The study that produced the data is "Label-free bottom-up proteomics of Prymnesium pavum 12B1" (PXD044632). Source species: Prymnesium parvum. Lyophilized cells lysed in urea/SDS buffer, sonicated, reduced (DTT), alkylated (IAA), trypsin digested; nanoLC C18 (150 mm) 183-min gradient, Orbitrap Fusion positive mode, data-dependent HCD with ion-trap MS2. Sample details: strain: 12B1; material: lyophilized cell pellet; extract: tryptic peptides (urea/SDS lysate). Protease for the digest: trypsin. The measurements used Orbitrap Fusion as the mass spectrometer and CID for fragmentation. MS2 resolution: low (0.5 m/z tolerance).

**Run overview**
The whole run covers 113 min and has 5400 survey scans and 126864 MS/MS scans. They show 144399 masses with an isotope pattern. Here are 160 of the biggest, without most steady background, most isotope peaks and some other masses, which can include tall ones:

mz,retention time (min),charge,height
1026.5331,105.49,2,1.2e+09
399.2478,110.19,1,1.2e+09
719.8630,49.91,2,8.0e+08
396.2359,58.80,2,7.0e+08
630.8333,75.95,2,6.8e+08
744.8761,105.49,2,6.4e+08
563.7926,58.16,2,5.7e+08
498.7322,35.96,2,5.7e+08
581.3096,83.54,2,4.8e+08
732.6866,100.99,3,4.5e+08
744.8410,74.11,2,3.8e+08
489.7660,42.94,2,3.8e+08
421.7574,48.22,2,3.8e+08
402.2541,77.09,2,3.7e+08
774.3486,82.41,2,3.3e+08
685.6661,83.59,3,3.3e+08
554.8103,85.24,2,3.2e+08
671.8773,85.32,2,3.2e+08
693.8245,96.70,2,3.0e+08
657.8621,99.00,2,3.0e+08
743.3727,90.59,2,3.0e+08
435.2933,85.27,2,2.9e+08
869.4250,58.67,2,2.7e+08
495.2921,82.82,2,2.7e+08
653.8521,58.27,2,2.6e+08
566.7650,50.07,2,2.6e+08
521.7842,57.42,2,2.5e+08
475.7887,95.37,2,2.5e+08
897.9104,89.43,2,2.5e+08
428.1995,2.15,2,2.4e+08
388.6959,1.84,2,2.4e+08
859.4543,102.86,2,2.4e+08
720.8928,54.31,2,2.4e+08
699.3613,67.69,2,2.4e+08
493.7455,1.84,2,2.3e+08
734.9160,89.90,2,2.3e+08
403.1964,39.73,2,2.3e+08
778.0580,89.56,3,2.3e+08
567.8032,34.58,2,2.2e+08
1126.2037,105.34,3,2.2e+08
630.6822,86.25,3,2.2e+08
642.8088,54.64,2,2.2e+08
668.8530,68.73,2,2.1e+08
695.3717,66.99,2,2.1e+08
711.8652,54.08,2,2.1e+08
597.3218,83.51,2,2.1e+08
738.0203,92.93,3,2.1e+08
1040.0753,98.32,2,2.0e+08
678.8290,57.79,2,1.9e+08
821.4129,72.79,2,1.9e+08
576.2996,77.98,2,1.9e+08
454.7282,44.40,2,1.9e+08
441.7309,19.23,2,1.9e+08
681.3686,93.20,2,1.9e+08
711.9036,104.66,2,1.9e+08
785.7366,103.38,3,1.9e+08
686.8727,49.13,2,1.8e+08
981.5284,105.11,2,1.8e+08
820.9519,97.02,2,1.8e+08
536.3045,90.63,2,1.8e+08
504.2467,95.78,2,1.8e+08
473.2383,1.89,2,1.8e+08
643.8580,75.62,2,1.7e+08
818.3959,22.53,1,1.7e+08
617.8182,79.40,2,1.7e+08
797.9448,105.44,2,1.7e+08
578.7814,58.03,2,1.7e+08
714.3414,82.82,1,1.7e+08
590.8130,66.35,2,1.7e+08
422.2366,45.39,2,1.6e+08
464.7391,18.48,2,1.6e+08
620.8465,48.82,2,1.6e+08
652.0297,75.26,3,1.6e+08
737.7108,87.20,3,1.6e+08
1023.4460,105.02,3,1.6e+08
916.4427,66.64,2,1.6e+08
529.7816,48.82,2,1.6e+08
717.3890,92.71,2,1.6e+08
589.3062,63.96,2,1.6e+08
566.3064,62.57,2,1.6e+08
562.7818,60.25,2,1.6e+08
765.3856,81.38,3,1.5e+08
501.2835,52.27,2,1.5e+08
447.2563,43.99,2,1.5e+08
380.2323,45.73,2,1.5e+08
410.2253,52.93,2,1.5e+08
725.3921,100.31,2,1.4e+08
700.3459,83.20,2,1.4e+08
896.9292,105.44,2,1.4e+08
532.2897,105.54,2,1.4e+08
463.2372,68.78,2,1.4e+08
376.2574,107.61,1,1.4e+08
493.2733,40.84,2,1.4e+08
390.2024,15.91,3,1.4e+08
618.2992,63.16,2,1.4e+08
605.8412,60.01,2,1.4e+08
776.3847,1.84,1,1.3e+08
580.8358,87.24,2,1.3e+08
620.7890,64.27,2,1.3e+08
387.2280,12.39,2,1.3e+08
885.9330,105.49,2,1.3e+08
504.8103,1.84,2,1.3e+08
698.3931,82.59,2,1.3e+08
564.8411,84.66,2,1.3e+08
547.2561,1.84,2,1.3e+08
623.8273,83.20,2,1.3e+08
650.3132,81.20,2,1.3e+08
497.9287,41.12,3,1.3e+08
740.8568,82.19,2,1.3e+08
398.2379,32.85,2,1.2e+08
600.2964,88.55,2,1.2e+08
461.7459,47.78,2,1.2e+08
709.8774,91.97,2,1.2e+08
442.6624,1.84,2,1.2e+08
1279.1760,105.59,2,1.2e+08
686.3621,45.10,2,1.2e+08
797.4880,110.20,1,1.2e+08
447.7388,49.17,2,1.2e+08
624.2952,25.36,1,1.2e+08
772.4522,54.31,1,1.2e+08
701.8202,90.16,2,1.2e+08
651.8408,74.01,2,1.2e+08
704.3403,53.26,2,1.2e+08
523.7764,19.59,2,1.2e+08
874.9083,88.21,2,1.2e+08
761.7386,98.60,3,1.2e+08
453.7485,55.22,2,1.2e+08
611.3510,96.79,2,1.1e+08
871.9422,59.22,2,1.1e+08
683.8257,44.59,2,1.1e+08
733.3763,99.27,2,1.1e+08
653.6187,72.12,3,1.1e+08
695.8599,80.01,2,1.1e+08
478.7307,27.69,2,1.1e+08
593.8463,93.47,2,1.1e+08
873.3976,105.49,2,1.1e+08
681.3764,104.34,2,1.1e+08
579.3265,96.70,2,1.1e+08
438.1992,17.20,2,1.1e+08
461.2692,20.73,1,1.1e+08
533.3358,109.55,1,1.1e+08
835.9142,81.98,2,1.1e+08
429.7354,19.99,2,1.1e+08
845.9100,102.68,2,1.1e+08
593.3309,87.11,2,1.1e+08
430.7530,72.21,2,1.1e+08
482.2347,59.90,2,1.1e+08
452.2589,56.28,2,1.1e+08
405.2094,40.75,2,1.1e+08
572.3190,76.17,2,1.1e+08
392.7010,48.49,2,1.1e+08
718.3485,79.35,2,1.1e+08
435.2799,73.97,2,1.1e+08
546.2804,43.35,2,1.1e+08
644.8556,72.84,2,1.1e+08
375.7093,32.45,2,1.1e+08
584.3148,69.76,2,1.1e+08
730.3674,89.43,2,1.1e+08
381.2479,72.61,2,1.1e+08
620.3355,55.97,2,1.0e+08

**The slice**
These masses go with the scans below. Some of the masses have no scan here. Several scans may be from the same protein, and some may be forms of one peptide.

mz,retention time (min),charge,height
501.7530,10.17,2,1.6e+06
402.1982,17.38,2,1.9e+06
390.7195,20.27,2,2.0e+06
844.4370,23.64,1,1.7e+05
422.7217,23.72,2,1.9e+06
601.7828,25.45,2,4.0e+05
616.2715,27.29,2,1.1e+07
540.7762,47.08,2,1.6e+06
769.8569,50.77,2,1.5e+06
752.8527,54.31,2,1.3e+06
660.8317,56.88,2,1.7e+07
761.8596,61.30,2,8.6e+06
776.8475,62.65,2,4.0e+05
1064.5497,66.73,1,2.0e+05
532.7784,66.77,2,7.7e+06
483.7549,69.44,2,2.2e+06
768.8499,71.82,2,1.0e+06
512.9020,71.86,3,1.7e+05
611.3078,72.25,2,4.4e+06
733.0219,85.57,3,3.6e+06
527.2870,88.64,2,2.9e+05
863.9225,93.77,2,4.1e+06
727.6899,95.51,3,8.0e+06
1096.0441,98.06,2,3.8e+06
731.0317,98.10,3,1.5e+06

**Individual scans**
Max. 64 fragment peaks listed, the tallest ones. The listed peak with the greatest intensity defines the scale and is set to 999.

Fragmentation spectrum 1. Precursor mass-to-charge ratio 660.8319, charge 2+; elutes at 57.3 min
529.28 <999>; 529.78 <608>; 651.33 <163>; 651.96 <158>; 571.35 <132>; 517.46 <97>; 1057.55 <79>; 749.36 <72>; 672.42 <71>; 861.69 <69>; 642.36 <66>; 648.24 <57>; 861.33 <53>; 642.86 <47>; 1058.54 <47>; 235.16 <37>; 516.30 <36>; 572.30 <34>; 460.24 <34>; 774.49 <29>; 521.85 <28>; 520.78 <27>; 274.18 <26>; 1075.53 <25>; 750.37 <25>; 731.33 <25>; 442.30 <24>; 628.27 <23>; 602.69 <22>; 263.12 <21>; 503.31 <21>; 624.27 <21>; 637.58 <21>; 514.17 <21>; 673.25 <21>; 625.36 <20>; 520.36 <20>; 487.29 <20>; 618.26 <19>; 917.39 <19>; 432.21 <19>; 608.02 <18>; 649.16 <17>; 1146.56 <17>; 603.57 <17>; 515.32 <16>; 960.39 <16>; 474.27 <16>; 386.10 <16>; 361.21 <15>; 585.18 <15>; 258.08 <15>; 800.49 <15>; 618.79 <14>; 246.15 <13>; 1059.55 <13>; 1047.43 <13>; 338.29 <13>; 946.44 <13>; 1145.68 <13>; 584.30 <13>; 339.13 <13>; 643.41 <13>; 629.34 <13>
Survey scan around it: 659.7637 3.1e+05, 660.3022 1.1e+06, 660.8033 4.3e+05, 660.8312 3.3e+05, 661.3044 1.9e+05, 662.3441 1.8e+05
Peptide candidates: {"TSDGVSGGSVLDVK": "90%"}
Protein: fructose-bisphosphatase (SBP, A3QSR9)
Identified fragments:
442.30  b5-H2O
460.24  b5
529.28  b6-H2O
642.36  y6-H2O
651.96  precursor-H2O++
731.33  b9-NH3
774.49  y8
1057.55  b12-H2O
1075.53  b12

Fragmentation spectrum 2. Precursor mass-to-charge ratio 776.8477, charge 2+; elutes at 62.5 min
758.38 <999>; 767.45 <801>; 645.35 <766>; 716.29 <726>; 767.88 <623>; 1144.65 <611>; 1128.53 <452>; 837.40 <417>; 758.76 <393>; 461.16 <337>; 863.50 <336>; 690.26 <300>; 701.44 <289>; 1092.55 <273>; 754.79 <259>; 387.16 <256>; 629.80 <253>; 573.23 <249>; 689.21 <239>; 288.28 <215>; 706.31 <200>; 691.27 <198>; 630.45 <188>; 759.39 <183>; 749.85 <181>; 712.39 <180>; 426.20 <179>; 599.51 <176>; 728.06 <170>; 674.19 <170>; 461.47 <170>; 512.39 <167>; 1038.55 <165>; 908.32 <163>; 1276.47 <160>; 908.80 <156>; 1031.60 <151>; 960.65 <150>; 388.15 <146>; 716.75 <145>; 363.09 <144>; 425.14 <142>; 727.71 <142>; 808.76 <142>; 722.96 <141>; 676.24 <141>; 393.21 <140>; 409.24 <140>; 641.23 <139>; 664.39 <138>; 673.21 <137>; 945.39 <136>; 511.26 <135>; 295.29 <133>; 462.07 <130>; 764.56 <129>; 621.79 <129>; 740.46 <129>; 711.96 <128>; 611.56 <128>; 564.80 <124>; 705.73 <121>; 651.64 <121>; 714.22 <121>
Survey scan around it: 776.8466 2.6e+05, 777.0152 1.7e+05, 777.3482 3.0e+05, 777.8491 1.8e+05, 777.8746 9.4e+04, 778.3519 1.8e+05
Peptide candidates: {"M(ox)YNPALMAPSPGC(cam)K": "90%", "MYNPALM(ox)APSPGC(cam)K": "10%"}
Protein: Malate dehydrogenase (AB1Y20_018325, A0AB34JRL4)
Identified fragments, assuming the first:
425.14  b3
461.16  y4
564.80  y11++
621.79  y12++
645.35  y6
689.21  b6-NH3
706.31  b6
716.29  y7
767.45  precursor-H2O++
837.40  b7
908.32  b8
1031.60  y10
1092.55  b10
1128.53  y11

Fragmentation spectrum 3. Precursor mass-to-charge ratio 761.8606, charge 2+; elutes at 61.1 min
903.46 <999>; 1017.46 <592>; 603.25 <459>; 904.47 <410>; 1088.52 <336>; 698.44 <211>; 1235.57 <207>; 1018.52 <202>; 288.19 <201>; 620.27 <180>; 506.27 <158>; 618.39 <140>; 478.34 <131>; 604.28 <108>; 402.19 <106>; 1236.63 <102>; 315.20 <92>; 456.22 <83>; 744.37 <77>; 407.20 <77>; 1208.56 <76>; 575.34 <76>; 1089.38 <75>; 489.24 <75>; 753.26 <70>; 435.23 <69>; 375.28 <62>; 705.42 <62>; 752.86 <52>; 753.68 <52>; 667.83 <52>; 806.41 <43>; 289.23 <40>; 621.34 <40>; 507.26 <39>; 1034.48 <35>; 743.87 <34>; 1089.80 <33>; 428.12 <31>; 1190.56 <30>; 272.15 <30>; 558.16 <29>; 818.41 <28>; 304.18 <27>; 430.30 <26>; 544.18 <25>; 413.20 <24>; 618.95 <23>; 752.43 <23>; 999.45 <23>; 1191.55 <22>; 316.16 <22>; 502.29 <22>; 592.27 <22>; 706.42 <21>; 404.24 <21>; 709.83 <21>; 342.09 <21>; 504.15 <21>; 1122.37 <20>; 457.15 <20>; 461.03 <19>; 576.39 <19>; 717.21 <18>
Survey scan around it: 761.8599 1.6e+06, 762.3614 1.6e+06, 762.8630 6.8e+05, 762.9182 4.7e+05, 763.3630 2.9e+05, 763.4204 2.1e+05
Peptide candidates: {"MGVFANPTSESSPAK": "99%"}
Protein: fructose-bisphosphatase (SBP, A3QSR9)
Identified fragments:
288.19  b3
315.20  y3
402.19  y4
407.20  a4
435.23  b4
478.34  a5
489.24  y5
506.27  b5
507.26  b5 M+1
592.27  a6
603.25  b6-NH3
604.28  b6-NH3 M+1
618.39  y6
620.27  b6
621.34  b6 M+1
667.83  y13++
705.42  y7
706.42  y7 M+1
752.86  precursor-H2O++
806.41  y8
818.41  b8
903.46  y9
904.47  y9 M+1
999.45  y10-H2O
1017.46  y10
1018.52  y10 M+1
1034.48  b10
1088.52  y11
1089.38  y11 M+1
1190.56  b12-H2O
1208.56  b12
1235.57  y12
1236.63  y12 M+1

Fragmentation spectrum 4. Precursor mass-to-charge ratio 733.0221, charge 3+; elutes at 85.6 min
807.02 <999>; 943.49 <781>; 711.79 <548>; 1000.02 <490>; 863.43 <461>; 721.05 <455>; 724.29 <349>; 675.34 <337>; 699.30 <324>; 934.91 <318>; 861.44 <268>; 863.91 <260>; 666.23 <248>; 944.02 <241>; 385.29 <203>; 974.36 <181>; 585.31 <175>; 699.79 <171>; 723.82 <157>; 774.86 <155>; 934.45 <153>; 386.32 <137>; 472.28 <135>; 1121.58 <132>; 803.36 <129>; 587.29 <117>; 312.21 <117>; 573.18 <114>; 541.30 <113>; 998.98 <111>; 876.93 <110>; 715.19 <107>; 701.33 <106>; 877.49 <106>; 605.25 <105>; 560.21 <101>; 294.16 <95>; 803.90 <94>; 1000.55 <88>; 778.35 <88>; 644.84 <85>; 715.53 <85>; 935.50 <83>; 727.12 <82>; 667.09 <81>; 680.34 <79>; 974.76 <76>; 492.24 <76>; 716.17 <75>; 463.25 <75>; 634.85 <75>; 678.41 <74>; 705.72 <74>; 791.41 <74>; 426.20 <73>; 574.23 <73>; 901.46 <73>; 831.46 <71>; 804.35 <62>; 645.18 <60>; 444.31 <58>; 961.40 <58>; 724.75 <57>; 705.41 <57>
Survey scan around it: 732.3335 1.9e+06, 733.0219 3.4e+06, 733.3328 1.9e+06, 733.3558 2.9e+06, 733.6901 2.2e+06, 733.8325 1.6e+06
Peptide candidates: {"TPLC(cam)IGSAEEVDRFNTM(ox)LK": "99%"}
Protein: fructose-bisphosphatase (SBP, A3QSR9)
Identified fragments:
294.16  b3-H2O
312.21  b3
385.29  y6++
444.31  a4
463.25  y7++
472.28  b4
585.31  b5
605.25  y5-NH3
634.85  y10++
699.30  y11++
701.33  a7
715.19  b13++
727.12  precursor-H2O+++
778.35  y13++
807.02  y14++
863.43  y15++
943.49  y16++
1000.02  y17++

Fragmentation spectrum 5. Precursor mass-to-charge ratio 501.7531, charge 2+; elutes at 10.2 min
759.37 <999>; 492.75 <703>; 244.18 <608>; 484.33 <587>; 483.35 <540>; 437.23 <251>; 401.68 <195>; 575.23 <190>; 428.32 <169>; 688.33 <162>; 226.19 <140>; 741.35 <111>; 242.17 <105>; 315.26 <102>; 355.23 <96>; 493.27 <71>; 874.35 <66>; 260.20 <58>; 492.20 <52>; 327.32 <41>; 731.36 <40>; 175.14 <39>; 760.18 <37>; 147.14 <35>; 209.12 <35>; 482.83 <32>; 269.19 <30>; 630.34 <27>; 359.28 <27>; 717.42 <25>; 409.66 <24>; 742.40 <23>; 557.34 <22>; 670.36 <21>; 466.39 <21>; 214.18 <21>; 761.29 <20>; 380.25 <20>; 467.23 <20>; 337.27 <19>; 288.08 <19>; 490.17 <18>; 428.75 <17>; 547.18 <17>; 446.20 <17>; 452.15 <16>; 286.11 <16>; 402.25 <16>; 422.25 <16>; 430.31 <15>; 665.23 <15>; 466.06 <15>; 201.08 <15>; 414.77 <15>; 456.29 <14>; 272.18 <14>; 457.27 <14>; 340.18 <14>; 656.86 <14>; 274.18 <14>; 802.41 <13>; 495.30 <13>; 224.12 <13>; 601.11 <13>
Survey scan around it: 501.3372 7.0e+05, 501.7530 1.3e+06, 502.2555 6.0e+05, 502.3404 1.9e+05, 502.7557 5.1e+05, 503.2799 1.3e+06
Peptide candidates: {"ERC(cam)EIAPK": "99%"}
Protein: fructose-bisphosphatase (SBP, A3QSR9)
Identified fragments:
147.14  y1
226.19  y2-H2O
244.18  y2
269.19  b2-NH3
315.26  y3
359.28  y6++
428.32  y4
437.23  y7++
492.75  precursor-H2O++
557.34  y5
575.23  b4
670.36  b5-H2O
688.33  b5
717.42  y6
731.36  a6
741.35  b6-H2O
759.37  b6
760.18  b6 M+1

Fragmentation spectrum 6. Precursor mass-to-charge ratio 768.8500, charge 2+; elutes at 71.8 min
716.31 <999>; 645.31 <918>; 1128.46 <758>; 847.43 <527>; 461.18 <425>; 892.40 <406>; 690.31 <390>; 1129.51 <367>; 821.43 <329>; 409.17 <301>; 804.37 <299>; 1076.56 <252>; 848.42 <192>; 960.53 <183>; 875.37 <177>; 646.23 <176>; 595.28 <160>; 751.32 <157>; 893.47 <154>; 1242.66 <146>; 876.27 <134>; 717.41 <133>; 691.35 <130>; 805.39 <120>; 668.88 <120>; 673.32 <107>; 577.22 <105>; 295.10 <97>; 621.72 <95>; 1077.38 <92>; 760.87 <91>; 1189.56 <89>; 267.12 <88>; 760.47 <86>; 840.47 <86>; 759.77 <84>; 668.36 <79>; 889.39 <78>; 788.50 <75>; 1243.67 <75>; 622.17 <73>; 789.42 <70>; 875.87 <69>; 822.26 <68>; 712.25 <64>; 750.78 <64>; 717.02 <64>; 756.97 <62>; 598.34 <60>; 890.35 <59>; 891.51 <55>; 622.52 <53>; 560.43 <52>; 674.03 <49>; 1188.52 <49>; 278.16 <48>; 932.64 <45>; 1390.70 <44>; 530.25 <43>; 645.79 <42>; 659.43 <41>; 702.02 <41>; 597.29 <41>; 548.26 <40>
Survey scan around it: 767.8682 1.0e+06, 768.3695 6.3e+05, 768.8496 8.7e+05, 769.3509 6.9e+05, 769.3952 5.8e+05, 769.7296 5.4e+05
Compared with scan 2, the neutral mass is about 16.00 Da lighter. Shared peaks include that scan's y4, y6, y7, y11 and y12++. Moved by the same mass: that scan's b3 to 409.17, b6 to 690.31, b7 to 821.43, b8 to 892.40, b10 to 1076.56.
Peptide candidates: {"MYNPALMAPSPGC(cam)K": "99%"}
Protein: Malate dehydrogenase (AB1Y20_018325, A0AB34JRL4)
Identified fragments:
267.12  a2
295.10  b2
409.17  b3
461.18  y4
530.25  y5-H2O
548.26  y5
577.22  b5
621.72  y12++
645.31  y6
673.32  b6-NH3
690.31  b6
691.35  b6 M+1
716.31  y7
759.77  precursor-H2O++
804.37  b7-NH3
805.39  b7-NH3 M+1
821.43  b7
822.26  b7 M+1
847.43  y8
848.42  y8 M+1
875.37  b8-NH3
892.40  b8
893.47  b8 M+1
960.53  y9
1076.56  b10
1077.38  b10 M+1
1128.46  y11
1129.51  y11 M+1
1242.66  y12
1243.67  y12 M+1
1390.70  b13

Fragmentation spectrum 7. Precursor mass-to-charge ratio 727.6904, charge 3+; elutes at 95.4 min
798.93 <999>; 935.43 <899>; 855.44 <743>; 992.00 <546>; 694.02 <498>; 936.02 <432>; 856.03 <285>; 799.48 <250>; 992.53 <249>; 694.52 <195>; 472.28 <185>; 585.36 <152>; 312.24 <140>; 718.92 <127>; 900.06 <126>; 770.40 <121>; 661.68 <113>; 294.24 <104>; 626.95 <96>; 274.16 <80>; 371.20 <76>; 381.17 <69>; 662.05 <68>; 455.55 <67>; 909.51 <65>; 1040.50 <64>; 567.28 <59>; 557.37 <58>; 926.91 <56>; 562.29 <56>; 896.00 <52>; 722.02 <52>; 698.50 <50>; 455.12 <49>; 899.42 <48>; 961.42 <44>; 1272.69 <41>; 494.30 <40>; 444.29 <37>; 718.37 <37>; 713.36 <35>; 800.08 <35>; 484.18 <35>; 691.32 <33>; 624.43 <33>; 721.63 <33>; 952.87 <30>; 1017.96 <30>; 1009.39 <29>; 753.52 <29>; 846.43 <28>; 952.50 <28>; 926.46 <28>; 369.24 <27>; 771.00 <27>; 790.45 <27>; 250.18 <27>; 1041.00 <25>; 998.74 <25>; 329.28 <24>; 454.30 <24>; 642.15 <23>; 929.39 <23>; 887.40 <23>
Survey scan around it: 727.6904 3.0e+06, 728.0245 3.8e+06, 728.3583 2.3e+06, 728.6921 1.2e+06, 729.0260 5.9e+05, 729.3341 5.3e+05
Against scan 4, the neutral mass is about 16.00 Da lighter. Recurring here: that scan's b3, b4 and b5. Moved by the same mass, divided by the ion's charge: scan 4's y10++ to 626.95, y11++ to 691.32, y13++ to 770.40, y14++ to 798.93, y15++ to 855.44.
Peptide candidates: {"TPLC(cam)IGSAEEVDRFNTMLK": "99%"}
Protein: fructose-bisphosphatase (SBP, A3QSR9)
Identified fragments:
294.24  b3-H2O
312.24  b3
454.30  b4-H2O
472.28  b4
562.29  y9++
567.28  b5-H2O
585.36  b5
626.95  y10++
661.68  y17+++
691.32  y11++
694.02  y18+++
753.52  y6
770.40  y13++
798.93  y14++
855.44  y15++
896.00  b16++
909.51  y7
929.39  b9
935.43  y16++
992.00  y17++
1272.69  b12

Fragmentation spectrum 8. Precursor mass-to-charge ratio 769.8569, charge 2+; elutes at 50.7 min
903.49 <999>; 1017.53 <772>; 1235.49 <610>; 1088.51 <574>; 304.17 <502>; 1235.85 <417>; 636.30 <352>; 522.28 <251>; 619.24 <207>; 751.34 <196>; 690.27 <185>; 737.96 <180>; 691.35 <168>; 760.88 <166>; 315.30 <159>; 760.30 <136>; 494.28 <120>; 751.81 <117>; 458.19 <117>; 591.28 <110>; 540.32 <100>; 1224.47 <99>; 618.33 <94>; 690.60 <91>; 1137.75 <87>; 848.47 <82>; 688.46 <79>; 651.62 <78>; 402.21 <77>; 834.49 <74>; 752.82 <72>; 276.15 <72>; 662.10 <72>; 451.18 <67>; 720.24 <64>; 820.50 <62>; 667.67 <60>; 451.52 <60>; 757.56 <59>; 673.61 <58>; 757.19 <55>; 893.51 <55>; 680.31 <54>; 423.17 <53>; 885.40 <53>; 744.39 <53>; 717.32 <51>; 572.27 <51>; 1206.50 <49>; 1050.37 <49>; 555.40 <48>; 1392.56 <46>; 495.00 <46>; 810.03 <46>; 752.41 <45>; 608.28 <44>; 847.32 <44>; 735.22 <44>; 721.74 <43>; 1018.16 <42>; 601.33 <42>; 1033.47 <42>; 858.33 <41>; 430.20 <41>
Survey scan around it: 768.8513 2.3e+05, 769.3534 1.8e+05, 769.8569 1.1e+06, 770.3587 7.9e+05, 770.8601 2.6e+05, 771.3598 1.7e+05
Relative to scan 3, this peptide measures about 15.99 Da heavier. Shared peaks include that scan's y3, y4, y9, y10, y11 and y12. Moved by the same mass: scan 3's b3 to 304.17, b4 to 451.18, b5 to 522.28, b6 to 636.30, b8 to 834.49.
Peptide candidates: {"M(ox)GVFANPTSESSPAK": "99%"}
Protein: fructose-bisphosphatase (SBP, A3QSR9)
Identified fragments:
276.15  a3
304.17  b3
315.30  y3
402.21  y4
423.17  a4
451.18  b4
494.28  a5
522.28  b5
601.33  y6-NH3
608.28  a6
618.33  y6 or b6-H2O
619.24  b6-NH3
636.30  b6
760.88  precursor-H2O++
834.49  b8
885.40  y9-H2O
893.51  a9
903.49  y9
1017.53  y10
1033.47  b10-NH3
1050.37  b10
1088.51  y11
1206.50  b12-H2O
1224.47  b12
1235.49  y12
1392.56  b14

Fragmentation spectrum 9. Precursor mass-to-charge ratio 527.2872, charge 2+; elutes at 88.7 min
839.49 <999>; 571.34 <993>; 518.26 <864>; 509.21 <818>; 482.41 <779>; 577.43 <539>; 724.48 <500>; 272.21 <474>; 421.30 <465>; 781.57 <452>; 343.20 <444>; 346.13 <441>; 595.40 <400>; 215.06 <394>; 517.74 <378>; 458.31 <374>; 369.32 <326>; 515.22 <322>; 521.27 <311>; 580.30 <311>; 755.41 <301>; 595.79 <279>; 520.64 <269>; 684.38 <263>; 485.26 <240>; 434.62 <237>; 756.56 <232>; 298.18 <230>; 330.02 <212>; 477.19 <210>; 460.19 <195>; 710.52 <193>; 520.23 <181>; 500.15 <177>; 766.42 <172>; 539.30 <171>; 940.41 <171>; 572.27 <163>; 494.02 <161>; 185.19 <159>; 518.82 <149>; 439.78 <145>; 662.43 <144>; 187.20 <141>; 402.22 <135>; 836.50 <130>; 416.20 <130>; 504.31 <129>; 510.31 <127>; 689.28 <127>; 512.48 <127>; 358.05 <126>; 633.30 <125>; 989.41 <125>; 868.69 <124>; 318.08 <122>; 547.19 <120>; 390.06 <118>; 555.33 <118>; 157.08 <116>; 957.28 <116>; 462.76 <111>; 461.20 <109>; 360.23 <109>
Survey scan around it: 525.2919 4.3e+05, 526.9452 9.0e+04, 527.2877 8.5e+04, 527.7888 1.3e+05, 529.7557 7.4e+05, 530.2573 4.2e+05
Peptide candidates: {"ITDFGVFVR": "99%"}
Protein: S1 motif domain-containing protein (AB1Y20_000210, A0AB34K8C1)
Identified fragments:
187.20  a2
215.06  b2
421.30  y3
477.19  b4
518.26  precursor-H2O++
520.23  y4
577.43  y5
633.30  b6
724.48  y6
839.49  y7
940.41  y8

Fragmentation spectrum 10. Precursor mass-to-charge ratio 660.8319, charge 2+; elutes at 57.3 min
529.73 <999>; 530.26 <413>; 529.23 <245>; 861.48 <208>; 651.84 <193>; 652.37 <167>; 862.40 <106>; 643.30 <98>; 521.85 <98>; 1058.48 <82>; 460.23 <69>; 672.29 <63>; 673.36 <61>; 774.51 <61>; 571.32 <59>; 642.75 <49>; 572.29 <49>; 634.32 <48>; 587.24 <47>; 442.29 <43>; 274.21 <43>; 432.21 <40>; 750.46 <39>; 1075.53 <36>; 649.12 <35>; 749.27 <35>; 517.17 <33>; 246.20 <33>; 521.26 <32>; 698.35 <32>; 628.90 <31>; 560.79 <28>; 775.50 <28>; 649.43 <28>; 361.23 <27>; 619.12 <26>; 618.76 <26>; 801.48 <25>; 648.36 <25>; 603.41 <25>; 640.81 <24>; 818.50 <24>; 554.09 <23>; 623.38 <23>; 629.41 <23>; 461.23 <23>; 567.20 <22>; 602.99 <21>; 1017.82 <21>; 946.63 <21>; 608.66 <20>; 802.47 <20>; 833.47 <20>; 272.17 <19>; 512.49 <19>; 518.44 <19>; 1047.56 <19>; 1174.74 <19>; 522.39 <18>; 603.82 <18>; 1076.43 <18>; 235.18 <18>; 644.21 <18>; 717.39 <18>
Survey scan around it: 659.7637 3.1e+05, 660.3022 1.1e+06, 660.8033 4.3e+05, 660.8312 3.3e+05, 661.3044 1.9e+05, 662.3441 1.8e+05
The same precursor as scan 1 and at about the same time. Shared peaks include scan 1's b5, b12 and y8.
Peptide candidates: {"TSDGVSGGSVLDVK": "99%"}
Protein: fructose-bisphosphatase (SBP, A3QSR9)
Identified fragments:
246.20  y2
432.21  a5
442.29  b5-H2O
460.23  b5
461.23  b5 M+1
529.23  b6-H2O
530.26  b6-NH3
643.30  b8-H2O or y6-NH3
651.84  precursor-H2O++
774.51  y8
775.50  y8 M+1
861.48  y9
862.40  y9 M+1
1058.48  b12-NH3
1075.53  b12
1076.43  b12 M+1

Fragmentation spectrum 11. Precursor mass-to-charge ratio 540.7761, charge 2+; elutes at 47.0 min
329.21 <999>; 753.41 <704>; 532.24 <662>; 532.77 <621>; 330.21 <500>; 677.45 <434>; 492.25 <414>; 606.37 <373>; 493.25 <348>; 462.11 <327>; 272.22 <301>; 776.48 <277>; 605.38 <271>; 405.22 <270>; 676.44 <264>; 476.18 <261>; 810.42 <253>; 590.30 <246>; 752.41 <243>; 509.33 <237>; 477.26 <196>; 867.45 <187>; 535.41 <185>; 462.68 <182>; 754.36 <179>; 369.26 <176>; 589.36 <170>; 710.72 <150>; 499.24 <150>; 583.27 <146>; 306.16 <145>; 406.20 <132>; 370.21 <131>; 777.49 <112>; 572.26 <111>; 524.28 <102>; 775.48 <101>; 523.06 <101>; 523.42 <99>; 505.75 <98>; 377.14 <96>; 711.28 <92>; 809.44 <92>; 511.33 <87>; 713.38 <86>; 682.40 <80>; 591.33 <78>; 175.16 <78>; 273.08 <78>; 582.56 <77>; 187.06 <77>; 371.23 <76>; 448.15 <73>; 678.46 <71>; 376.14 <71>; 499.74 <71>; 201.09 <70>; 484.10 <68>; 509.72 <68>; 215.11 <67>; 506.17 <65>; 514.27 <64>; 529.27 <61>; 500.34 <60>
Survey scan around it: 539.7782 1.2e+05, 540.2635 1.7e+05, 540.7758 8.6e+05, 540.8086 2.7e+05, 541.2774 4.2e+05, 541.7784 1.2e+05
Peptide candidates: {"ASM(ox)VALYGPR": "99%"}
Protein: fructose-bisphosphatase (SBP, A3QSR9)
Identified fragments:
175.16  y1
272.22  y2
306.16  b3
329.21  y3
377.14  a4
405.22  b4
462.11  y8++
476.18  b5
492.25  y4
532.24  precursor-H2O++
589.36  b6
605.38  y5
676.44  y6
752.41  b7
775.48  y7
809.44  b8

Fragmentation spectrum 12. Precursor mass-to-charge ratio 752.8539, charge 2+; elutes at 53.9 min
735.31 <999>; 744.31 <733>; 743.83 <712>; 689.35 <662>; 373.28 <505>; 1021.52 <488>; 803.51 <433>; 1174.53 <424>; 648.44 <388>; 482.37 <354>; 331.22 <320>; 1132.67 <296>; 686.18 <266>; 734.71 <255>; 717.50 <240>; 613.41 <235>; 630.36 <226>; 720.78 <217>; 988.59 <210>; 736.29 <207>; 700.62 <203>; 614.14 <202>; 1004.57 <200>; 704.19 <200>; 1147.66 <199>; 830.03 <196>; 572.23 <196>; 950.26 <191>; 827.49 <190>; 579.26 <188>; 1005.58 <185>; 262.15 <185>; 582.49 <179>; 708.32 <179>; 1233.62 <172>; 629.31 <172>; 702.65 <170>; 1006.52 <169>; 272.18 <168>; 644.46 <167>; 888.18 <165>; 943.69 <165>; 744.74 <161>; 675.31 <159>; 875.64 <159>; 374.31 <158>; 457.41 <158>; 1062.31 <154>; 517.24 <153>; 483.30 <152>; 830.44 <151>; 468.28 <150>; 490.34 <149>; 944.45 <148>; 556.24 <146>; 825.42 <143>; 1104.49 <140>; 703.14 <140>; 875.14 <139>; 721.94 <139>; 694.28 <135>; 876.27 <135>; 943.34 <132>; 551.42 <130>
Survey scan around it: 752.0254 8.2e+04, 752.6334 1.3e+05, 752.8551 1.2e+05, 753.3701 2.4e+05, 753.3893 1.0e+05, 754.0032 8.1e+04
Peptide candidates: {"C(cam)AVGELSDTAGATPR": "99%"}
Protein: S1 motif domain-containing protein (AB1Y20_000210, A0AB34K8C1)
Identified fragments:
272.18  y2
331.22  b3
373.28  y3
374.31  y3 M+1
517.24  b5
630.36  b6
717.50  b7
744.31  precursor-H2O++
875.64  y9
988.59  y10
1004.57  b10
1132.67  b12
1174.53  y12
1233.62  b13

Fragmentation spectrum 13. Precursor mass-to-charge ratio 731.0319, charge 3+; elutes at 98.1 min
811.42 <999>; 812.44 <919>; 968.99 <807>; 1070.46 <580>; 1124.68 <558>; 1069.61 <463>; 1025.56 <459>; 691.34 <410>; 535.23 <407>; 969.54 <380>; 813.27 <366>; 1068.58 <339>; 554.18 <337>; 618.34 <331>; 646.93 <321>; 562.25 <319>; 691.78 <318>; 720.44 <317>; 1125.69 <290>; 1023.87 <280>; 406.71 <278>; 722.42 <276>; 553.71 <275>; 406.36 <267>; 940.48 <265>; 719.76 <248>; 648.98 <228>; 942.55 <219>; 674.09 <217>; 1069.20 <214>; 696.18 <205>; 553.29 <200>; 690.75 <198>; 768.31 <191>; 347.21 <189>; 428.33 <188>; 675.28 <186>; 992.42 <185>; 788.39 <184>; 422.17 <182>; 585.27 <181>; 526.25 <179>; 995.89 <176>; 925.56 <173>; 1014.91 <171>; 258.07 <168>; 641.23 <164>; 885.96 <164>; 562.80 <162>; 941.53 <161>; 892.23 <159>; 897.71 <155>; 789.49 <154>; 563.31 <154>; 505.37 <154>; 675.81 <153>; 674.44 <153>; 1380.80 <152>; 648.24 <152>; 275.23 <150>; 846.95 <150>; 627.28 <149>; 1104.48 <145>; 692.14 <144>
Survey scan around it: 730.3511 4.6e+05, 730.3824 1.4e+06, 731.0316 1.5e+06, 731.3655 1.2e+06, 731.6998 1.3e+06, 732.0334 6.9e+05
Peptide candidates: {"LLALGGDPADTVQEPEYFQK": "90%"}
Protein: Proteasome subunit beta (AB1Y20_004132, A0AB34J702)
Identified fragments:
275.23  y2
406.36  y6++
422.17  y3
553.29  b12-H2O++
562.25  b12++
585.27  y4
691.34  b14++
811.42  y6
940.48  y7
941.53  y7 M+1
1068.58  y8
1380.80  b14

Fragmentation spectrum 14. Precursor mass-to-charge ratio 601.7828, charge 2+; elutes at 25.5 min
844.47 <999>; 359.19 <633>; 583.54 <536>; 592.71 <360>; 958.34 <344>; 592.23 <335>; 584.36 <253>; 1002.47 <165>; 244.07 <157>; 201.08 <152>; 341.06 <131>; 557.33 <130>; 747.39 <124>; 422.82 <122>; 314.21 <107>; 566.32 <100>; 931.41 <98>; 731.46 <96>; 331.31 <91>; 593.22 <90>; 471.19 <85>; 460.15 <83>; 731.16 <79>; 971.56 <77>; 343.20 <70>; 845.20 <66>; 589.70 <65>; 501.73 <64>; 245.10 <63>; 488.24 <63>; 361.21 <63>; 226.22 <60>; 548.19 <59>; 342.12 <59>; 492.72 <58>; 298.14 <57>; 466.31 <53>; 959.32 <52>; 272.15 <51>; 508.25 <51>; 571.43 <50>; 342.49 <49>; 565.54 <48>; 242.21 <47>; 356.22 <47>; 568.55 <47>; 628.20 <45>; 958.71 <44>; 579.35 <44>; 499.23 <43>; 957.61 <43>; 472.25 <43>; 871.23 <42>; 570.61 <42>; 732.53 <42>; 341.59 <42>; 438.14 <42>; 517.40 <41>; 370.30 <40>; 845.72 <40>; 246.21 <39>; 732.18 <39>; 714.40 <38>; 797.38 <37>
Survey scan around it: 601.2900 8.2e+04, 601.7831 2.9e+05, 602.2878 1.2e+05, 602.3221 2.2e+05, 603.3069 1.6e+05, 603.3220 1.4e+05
Peptide candidates: {"AEASPGTEVEGR": "99%"}
Protein: S1 motif domain-containing protein (AB1Y20_000210, A0AB34K8C1)
Identified fragments:
201.08  b2
244.07  a3
272.15  b3
331.31  a4
341.06  b4-H2O
343.20  y3-H2O
359.19  b4
361.21  y3
422.82  y8++
438.14  b5-H2O
460.15  y4
466.31  y9++
501.73  y10++
557.33  y11-H2O++
566.32  y11++
592.71  precursor-H2O++
747.39  y7
844.47  y8
931.41  y9
971.56  b10
1002.47  y10

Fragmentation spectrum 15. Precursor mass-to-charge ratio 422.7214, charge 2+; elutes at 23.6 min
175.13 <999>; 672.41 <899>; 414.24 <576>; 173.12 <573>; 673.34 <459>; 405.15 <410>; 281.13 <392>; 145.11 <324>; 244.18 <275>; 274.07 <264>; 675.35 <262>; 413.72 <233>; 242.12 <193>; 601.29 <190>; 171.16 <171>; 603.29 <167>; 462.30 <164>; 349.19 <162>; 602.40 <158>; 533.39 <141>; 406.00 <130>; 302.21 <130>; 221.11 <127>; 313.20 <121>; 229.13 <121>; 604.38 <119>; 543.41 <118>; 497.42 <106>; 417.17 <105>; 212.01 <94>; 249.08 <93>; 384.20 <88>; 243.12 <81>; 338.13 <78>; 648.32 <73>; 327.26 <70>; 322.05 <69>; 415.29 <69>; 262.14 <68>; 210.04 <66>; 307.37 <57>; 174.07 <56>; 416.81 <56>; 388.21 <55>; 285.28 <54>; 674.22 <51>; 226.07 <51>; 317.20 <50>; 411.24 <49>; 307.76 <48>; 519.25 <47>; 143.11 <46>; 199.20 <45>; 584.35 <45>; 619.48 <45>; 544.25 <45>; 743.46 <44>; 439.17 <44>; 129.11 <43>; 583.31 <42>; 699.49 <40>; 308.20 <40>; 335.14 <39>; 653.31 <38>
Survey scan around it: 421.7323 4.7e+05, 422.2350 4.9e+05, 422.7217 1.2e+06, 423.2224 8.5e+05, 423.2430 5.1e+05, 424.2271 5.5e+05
Peptide candidates: {"TAEEGLPK": "98%"}
Protein: Malate dehydrogenase (AB1Y20_018325, A0AB34JRL4)
Identified fragments:
129.11  y1-H2O
145.11  a2
173.12  b2
244.18  y2
274.07  a3
302.21  b3
413.72  precursor-H2O++
414.24  y4
415.29  y4 M+1
543.41  y5
544.25  y5 M+1
583.31  b6-H2O
601.29  b6
672.41  y6
673.34  y6 M+1
743.46  y7

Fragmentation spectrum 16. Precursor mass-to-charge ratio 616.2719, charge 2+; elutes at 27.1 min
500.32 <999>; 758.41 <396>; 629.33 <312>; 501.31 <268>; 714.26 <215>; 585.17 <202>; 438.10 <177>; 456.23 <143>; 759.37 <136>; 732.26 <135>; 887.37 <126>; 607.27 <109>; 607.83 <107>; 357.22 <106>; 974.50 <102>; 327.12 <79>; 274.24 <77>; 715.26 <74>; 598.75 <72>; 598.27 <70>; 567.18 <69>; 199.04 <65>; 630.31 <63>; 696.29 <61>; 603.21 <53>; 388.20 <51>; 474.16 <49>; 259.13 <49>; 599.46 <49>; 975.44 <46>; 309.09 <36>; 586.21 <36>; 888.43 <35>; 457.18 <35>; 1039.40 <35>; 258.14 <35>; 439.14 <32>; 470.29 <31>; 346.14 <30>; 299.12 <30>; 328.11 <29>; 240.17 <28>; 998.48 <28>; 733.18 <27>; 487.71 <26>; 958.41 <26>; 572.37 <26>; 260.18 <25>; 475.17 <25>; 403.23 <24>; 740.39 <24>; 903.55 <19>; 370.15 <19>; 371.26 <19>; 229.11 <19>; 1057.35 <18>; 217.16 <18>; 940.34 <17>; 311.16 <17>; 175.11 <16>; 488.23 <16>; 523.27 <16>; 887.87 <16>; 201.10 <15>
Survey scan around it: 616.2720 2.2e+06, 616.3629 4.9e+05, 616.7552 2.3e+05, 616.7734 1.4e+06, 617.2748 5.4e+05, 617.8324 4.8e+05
Peptide candidates: {"EGASEEEPEVR": "99%"}
Protein: fructose-bisphosphatase (SBP, A3QSR9)
Identified fragments:
175.11  y1
240.17  b3-H2O
258.14  b3
274.24  y2
327.12  b4-H2O
403.23  y3
456.23  b5-H2O
457.18  b5-H2O M+1
474.16  b5
487.71  y8++
500.32  y4
501.31  y4 M+1
585.17  b6-H2O
586.21  b6-H2O M+1
603.21  b6
607.27  precursor-H2O++
629.33  y5
630.31  y5 M+1
714.26  b7-H2O
715.26  b7-H2O M+1
732.26  b7
733.18  b7 M+1
740.39  y6-H2O
758.41  y6
759.37  y6 M+1
887.37  y7
940.34  b9-H2O
958.41  b9
974.50  y8
975.44  y8 M+1
1039.40  b10-H2O

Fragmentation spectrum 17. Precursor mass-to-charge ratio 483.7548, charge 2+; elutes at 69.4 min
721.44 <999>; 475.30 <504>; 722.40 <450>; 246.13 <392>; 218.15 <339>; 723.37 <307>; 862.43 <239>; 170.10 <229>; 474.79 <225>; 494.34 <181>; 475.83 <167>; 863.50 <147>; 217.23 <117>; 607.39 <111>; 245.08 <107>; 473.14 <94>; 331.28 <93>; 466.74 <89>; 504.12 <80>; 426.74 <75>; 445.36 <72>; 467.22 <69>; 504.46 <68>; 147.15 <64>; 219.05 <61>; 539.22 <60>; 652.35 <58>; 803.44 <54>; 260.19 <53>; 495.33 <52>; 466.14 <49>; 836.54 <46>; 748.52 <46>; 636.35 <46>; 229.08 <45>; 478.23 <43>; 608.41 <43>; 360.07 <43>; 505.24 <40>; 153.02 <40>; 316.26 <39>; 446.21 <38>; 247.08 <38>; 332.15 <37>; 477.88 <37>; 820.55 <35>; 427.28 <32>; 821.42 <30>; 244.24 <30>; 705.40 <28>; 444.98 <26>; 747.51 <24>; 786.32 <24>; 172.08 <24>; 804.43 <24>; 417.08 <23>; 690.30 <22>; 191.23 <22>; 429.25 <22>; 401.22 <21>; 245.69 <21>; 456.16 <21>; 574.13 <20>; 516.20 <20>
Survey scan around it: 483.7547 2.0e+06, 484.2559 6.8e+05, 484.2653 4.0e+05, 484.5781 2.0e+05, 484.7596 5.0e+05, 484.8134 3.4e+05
Peptide candidates: {"NMNLYALK": "99%"}
Protein: Proteasome subunit beta (AB1Y20_004132, A0AB34J702)
Identified fragments:
147.15  y1
218.15  a2
229.08  b2-NH3
246.13  b2
260.19  y2
331.28  y3
360.07  b3
456.16  b4-NH3
473.14  b4
474.79  precursor-H2O++
494.34  y4
495.33  y4 M+1
607.39  y5
636.35  b5
690.30  b6-NH3
721.44  y6
722.40  y6 M+1
803.44  b7-NH3
804.43  b7-NH3 M+1
820.55  b7

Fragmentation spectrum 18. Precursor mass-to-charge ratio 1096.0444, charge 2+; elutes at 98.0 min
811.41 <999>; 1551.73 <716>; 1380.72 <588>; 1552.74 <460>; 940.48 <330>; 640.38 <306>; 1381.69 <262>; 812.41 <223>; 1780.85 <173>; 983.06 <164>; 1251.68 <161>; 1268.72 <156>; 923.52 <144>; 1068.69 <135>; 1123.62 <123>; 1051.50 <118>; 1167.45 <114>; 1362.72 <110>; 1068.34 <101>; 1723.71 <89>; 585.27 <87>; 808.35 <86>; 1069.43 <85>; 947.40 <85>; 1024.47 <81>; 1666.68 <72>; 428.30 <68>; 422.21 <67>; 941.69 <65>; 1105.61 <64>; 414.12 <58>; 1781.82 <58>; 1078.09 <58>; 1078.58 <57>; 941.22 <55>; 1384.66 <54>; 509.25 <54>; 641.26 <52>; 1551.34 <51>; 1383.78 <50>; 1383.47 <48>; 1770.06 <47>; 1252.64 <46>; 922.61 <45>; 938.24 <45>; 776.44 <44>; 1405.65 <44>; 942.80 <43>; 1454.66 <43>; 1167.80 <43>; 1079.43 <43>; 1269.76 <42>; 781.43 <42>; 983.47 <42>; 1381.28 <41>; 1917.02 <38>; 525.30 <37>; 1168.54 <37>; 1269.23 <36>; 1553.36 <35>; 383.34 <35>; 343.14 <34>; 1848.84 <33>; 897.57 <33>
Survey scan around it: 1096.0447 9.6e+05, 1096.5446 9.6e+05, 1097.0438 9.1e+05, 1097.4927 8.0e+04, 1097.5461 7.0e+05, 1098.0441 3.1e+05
Same neutral mass as scan 13, in a different charge state and at about the same time. The peaks in common include that scan's b14, y3, y4, y6, y7 and y8.
Peptide candidates: {"LLALGGDPADTVQEPEYFQK": "99%"}
Protein: Proteasome subunit beta (AB1Y20_004132, A0AB34J702)
Identified fragments:
383.34  a4
422.21  y3
525.30  b6
585.27  y4
640.38  b7
641.26  b7 M+1
776.44  y13++
808.35  b9
811.41  y6
812.41  y6 M+1
923.52  b10
940.48  y7
947.40  y17++
983.06  y18++
1024.47  b11
1051.50  y8-NH3
1068.69  y8
1105.61  b12-H2O
1123.62  b12
1167.45  y9
1251.68  b13
1252.64  b13 M+1
1268.72  y10
1362.72  b14-H2O
1380.72  b14
1383.78  y11
1454.66  y12
1551.73  y13
1552.74  y13 M+1
1666.68  y14
1723.71  y15
1770.06  b17
1780.85  y16
1781.82  y16 M+1
1917.02  b18

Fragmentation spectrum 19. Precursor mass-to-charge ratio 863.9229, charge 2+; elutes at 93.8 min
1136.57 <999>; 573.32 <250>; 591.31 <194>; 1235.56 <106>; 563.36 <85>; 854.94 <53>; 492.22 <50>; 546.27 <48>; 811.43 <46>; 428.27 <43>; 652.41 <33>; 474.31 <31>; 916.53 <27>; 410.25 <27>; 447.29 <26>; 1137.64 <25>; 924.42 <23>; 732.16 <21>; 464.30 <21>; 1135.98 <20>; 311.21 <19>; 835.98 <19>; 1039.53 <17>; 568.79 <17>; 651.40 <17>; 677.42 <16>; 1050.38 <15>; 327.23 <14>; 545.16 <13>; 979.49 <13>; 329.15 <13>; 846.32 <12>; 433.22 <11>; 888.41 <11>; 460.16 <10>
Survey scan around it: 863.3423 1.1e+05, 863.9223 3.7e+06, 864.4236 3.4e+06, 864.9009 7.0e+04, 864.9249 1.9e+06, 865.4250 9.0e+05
Peptide candidates: {"YTGGLVPDIC(cam)QQFTK": "99%"}
Protein: fructose-bisphosphatase (SBP, A3QSR9)
Identified fragments:
464.30  a5
474.31  b5-H2O
492.22  b5
563.36  a6
573.32  b6-H2O
591.31  b6
651.40  y5
732.16  y13++
811.43  y6
854.94  precursor-H2O++
916.53  b9
924.42  y7
1136.57  y9
1137.64  y9 M+1
1235.56  y10

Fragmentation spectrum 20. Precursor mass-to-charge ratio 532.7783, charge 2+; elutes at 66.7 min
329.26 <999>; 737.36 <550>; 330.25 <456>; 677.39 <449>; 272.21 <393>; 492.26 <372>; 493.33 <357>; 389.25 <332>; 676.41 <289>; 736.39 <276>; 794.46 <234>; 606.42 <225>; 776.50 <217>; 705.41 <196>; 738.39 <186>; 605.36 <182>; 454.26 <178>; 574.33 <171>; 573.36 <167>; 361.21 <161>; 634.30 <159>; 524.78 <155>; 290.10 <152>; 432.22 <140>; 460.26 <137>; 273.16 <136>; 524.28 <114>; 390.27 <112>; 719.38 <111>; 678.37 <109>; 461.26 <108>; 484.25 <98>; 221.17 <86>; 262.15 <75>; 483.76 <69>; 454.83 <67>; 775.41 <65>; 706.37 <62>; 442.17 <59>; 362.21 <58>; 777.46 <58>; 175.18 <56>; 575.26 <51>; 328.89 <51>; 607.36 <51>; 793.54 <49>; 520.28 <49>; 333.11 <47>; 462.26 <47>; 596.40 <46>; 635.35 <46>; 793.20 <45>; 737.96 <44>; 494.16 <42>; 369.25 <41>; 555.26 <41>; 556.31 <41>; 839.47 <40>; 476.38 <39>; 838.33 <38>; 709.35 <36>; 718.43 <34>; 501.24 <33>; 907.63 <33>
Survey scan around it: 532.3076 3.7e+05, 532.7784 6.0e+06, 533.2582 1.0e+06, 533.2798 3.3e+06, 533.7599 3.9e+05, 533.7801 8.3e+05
Against scan 11, the neutral mass is about 16.00 Da lighter. The peaks in common include that scan's y1, y2, y3, y4, y5 and y6. Moved by the same mass: scan 11's b3 to 290.10, b4 to 389.25, b5 to 460.26, b6 to 573.36, b7 to 736.39.
Peptide candidates: {"ASMVALYGPR": "99%"}
Protein: fructose-bisphosphatase (SBP, A3QSR9)
Identified fragments:
175.18  y1
262.15  a3
272.21  y2
290.10  b3
329.26  y3
361.21  a4
389.25  b4
390.27  b4 M+1
432.22  a5
442.17  b5-H2O
460.26  b5
492.26  y4
555.26  b6-H2O
573.36  b6
605.36  y5
676.41  y6
718.43  b7-H2O
736.39  b7
793.54  b8

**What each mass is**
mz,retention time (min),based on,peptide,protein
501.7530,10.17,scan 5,ERC(cam)EIAPK,SBP
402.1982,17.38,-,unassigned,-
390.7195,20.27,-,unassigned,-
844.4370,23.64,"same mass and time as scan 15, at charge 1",TAEEGLPK,Malate dehydrogenase (A0AB34JRL4)
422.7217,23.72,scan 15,TAEEGLPK,Malate dehydrogenase (A0AB34JRL4)
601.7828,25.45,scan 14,AEASPGTEVEGR,S1 motif domain-containing protein (A0AB34K8C1)
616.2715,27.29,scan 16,EGASEEEPEVR,SBP
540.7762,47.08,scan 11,ASM(ox)VALYGPR,SBP
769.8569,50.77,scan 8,M(ox)GVFANPTSESSPAK,SBP
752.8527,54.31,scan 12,C(cam)AVGELSDTAGATPR,S1 motif domain-containing protein (A0AB34K8C1)
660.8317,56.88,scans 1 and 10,TSDGVSGGSVLDVK,SBP
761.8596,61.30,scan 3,MGVFANPTSESSPAK,SBP
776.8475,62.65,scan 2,M(ox)YNPALMAPSPGC(cam)K (site uncertain),Malate dehydrogenase (A0AB34JRL4)
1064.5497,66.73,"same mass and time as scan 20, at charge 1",ASMVALYGPR,SBP
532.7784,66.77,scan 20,ASMVALYGPR,SBP
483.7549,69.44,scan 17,NMNLYALK,Proteasome subunit beta (A0AB34J702)
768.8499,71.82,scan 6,MYNPALMAPSPGC(cam)K,Malate dehydrogenase (A0AB34JRL4)
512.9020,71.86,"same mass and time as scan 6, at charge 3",MYNPALMAPSPGC(cam)K,Malate dehydrogenase (A0AB34JRL4)
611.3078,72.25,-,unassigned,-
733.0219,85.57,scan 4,TPLC(cam)IGSAEEVDRFNTM(ox)LK,SBP
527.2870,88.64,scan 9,ITDFGVFVR,S1 motif domain-containing protein (A0AB34K8C1)
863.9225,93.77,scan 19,YTGGLVPDIC(cam)QQFTK,SBP
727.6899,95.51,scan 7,TPLC(cam)IGSAEEVDRFNTMLK,SBP
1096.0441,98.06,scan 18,LLALGGDPADTVQEPEYFQK,Proteasome subunit beta (A0AB34J702)
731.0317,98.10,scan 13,LLALGGDPADTVQEPEYFQK,Proteasome subunit beta (A0AB34J702)

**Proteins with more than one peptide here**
- Scans 1, 3, 4, 5, 7, 8, 10, 11, 16, 19 and 20: 7 peptides of fructose-bisphosphatase (SBP, A3QSR9). These scans cover residues 130-140, 190-199, 228-235, 269-283, 285-299, 320-333 and 341-359 of its 361 residues.
- Scans 2, 6 and 15: 2 peptides of Malate dehydrogenase (AB1Y20_018325, A0AB34JRL4). These scans cover residues 73-86 and 352-359 of its 359 residues.
- Scans 9, 12 and 14: 3 peptides of S1 motif domain-containing protein (AB1Y20_000210, A0AB34K8C1). These scans cover residues 810-824, 1510-1518 and 1714-1725 of its 2023 residues.
- Scans 13, 17 and 18: 2 peptides of Proteasome subunit beta (AB1Y20_004132, A0AB34J702). These scans cover residues 46-73 of its 199 residues.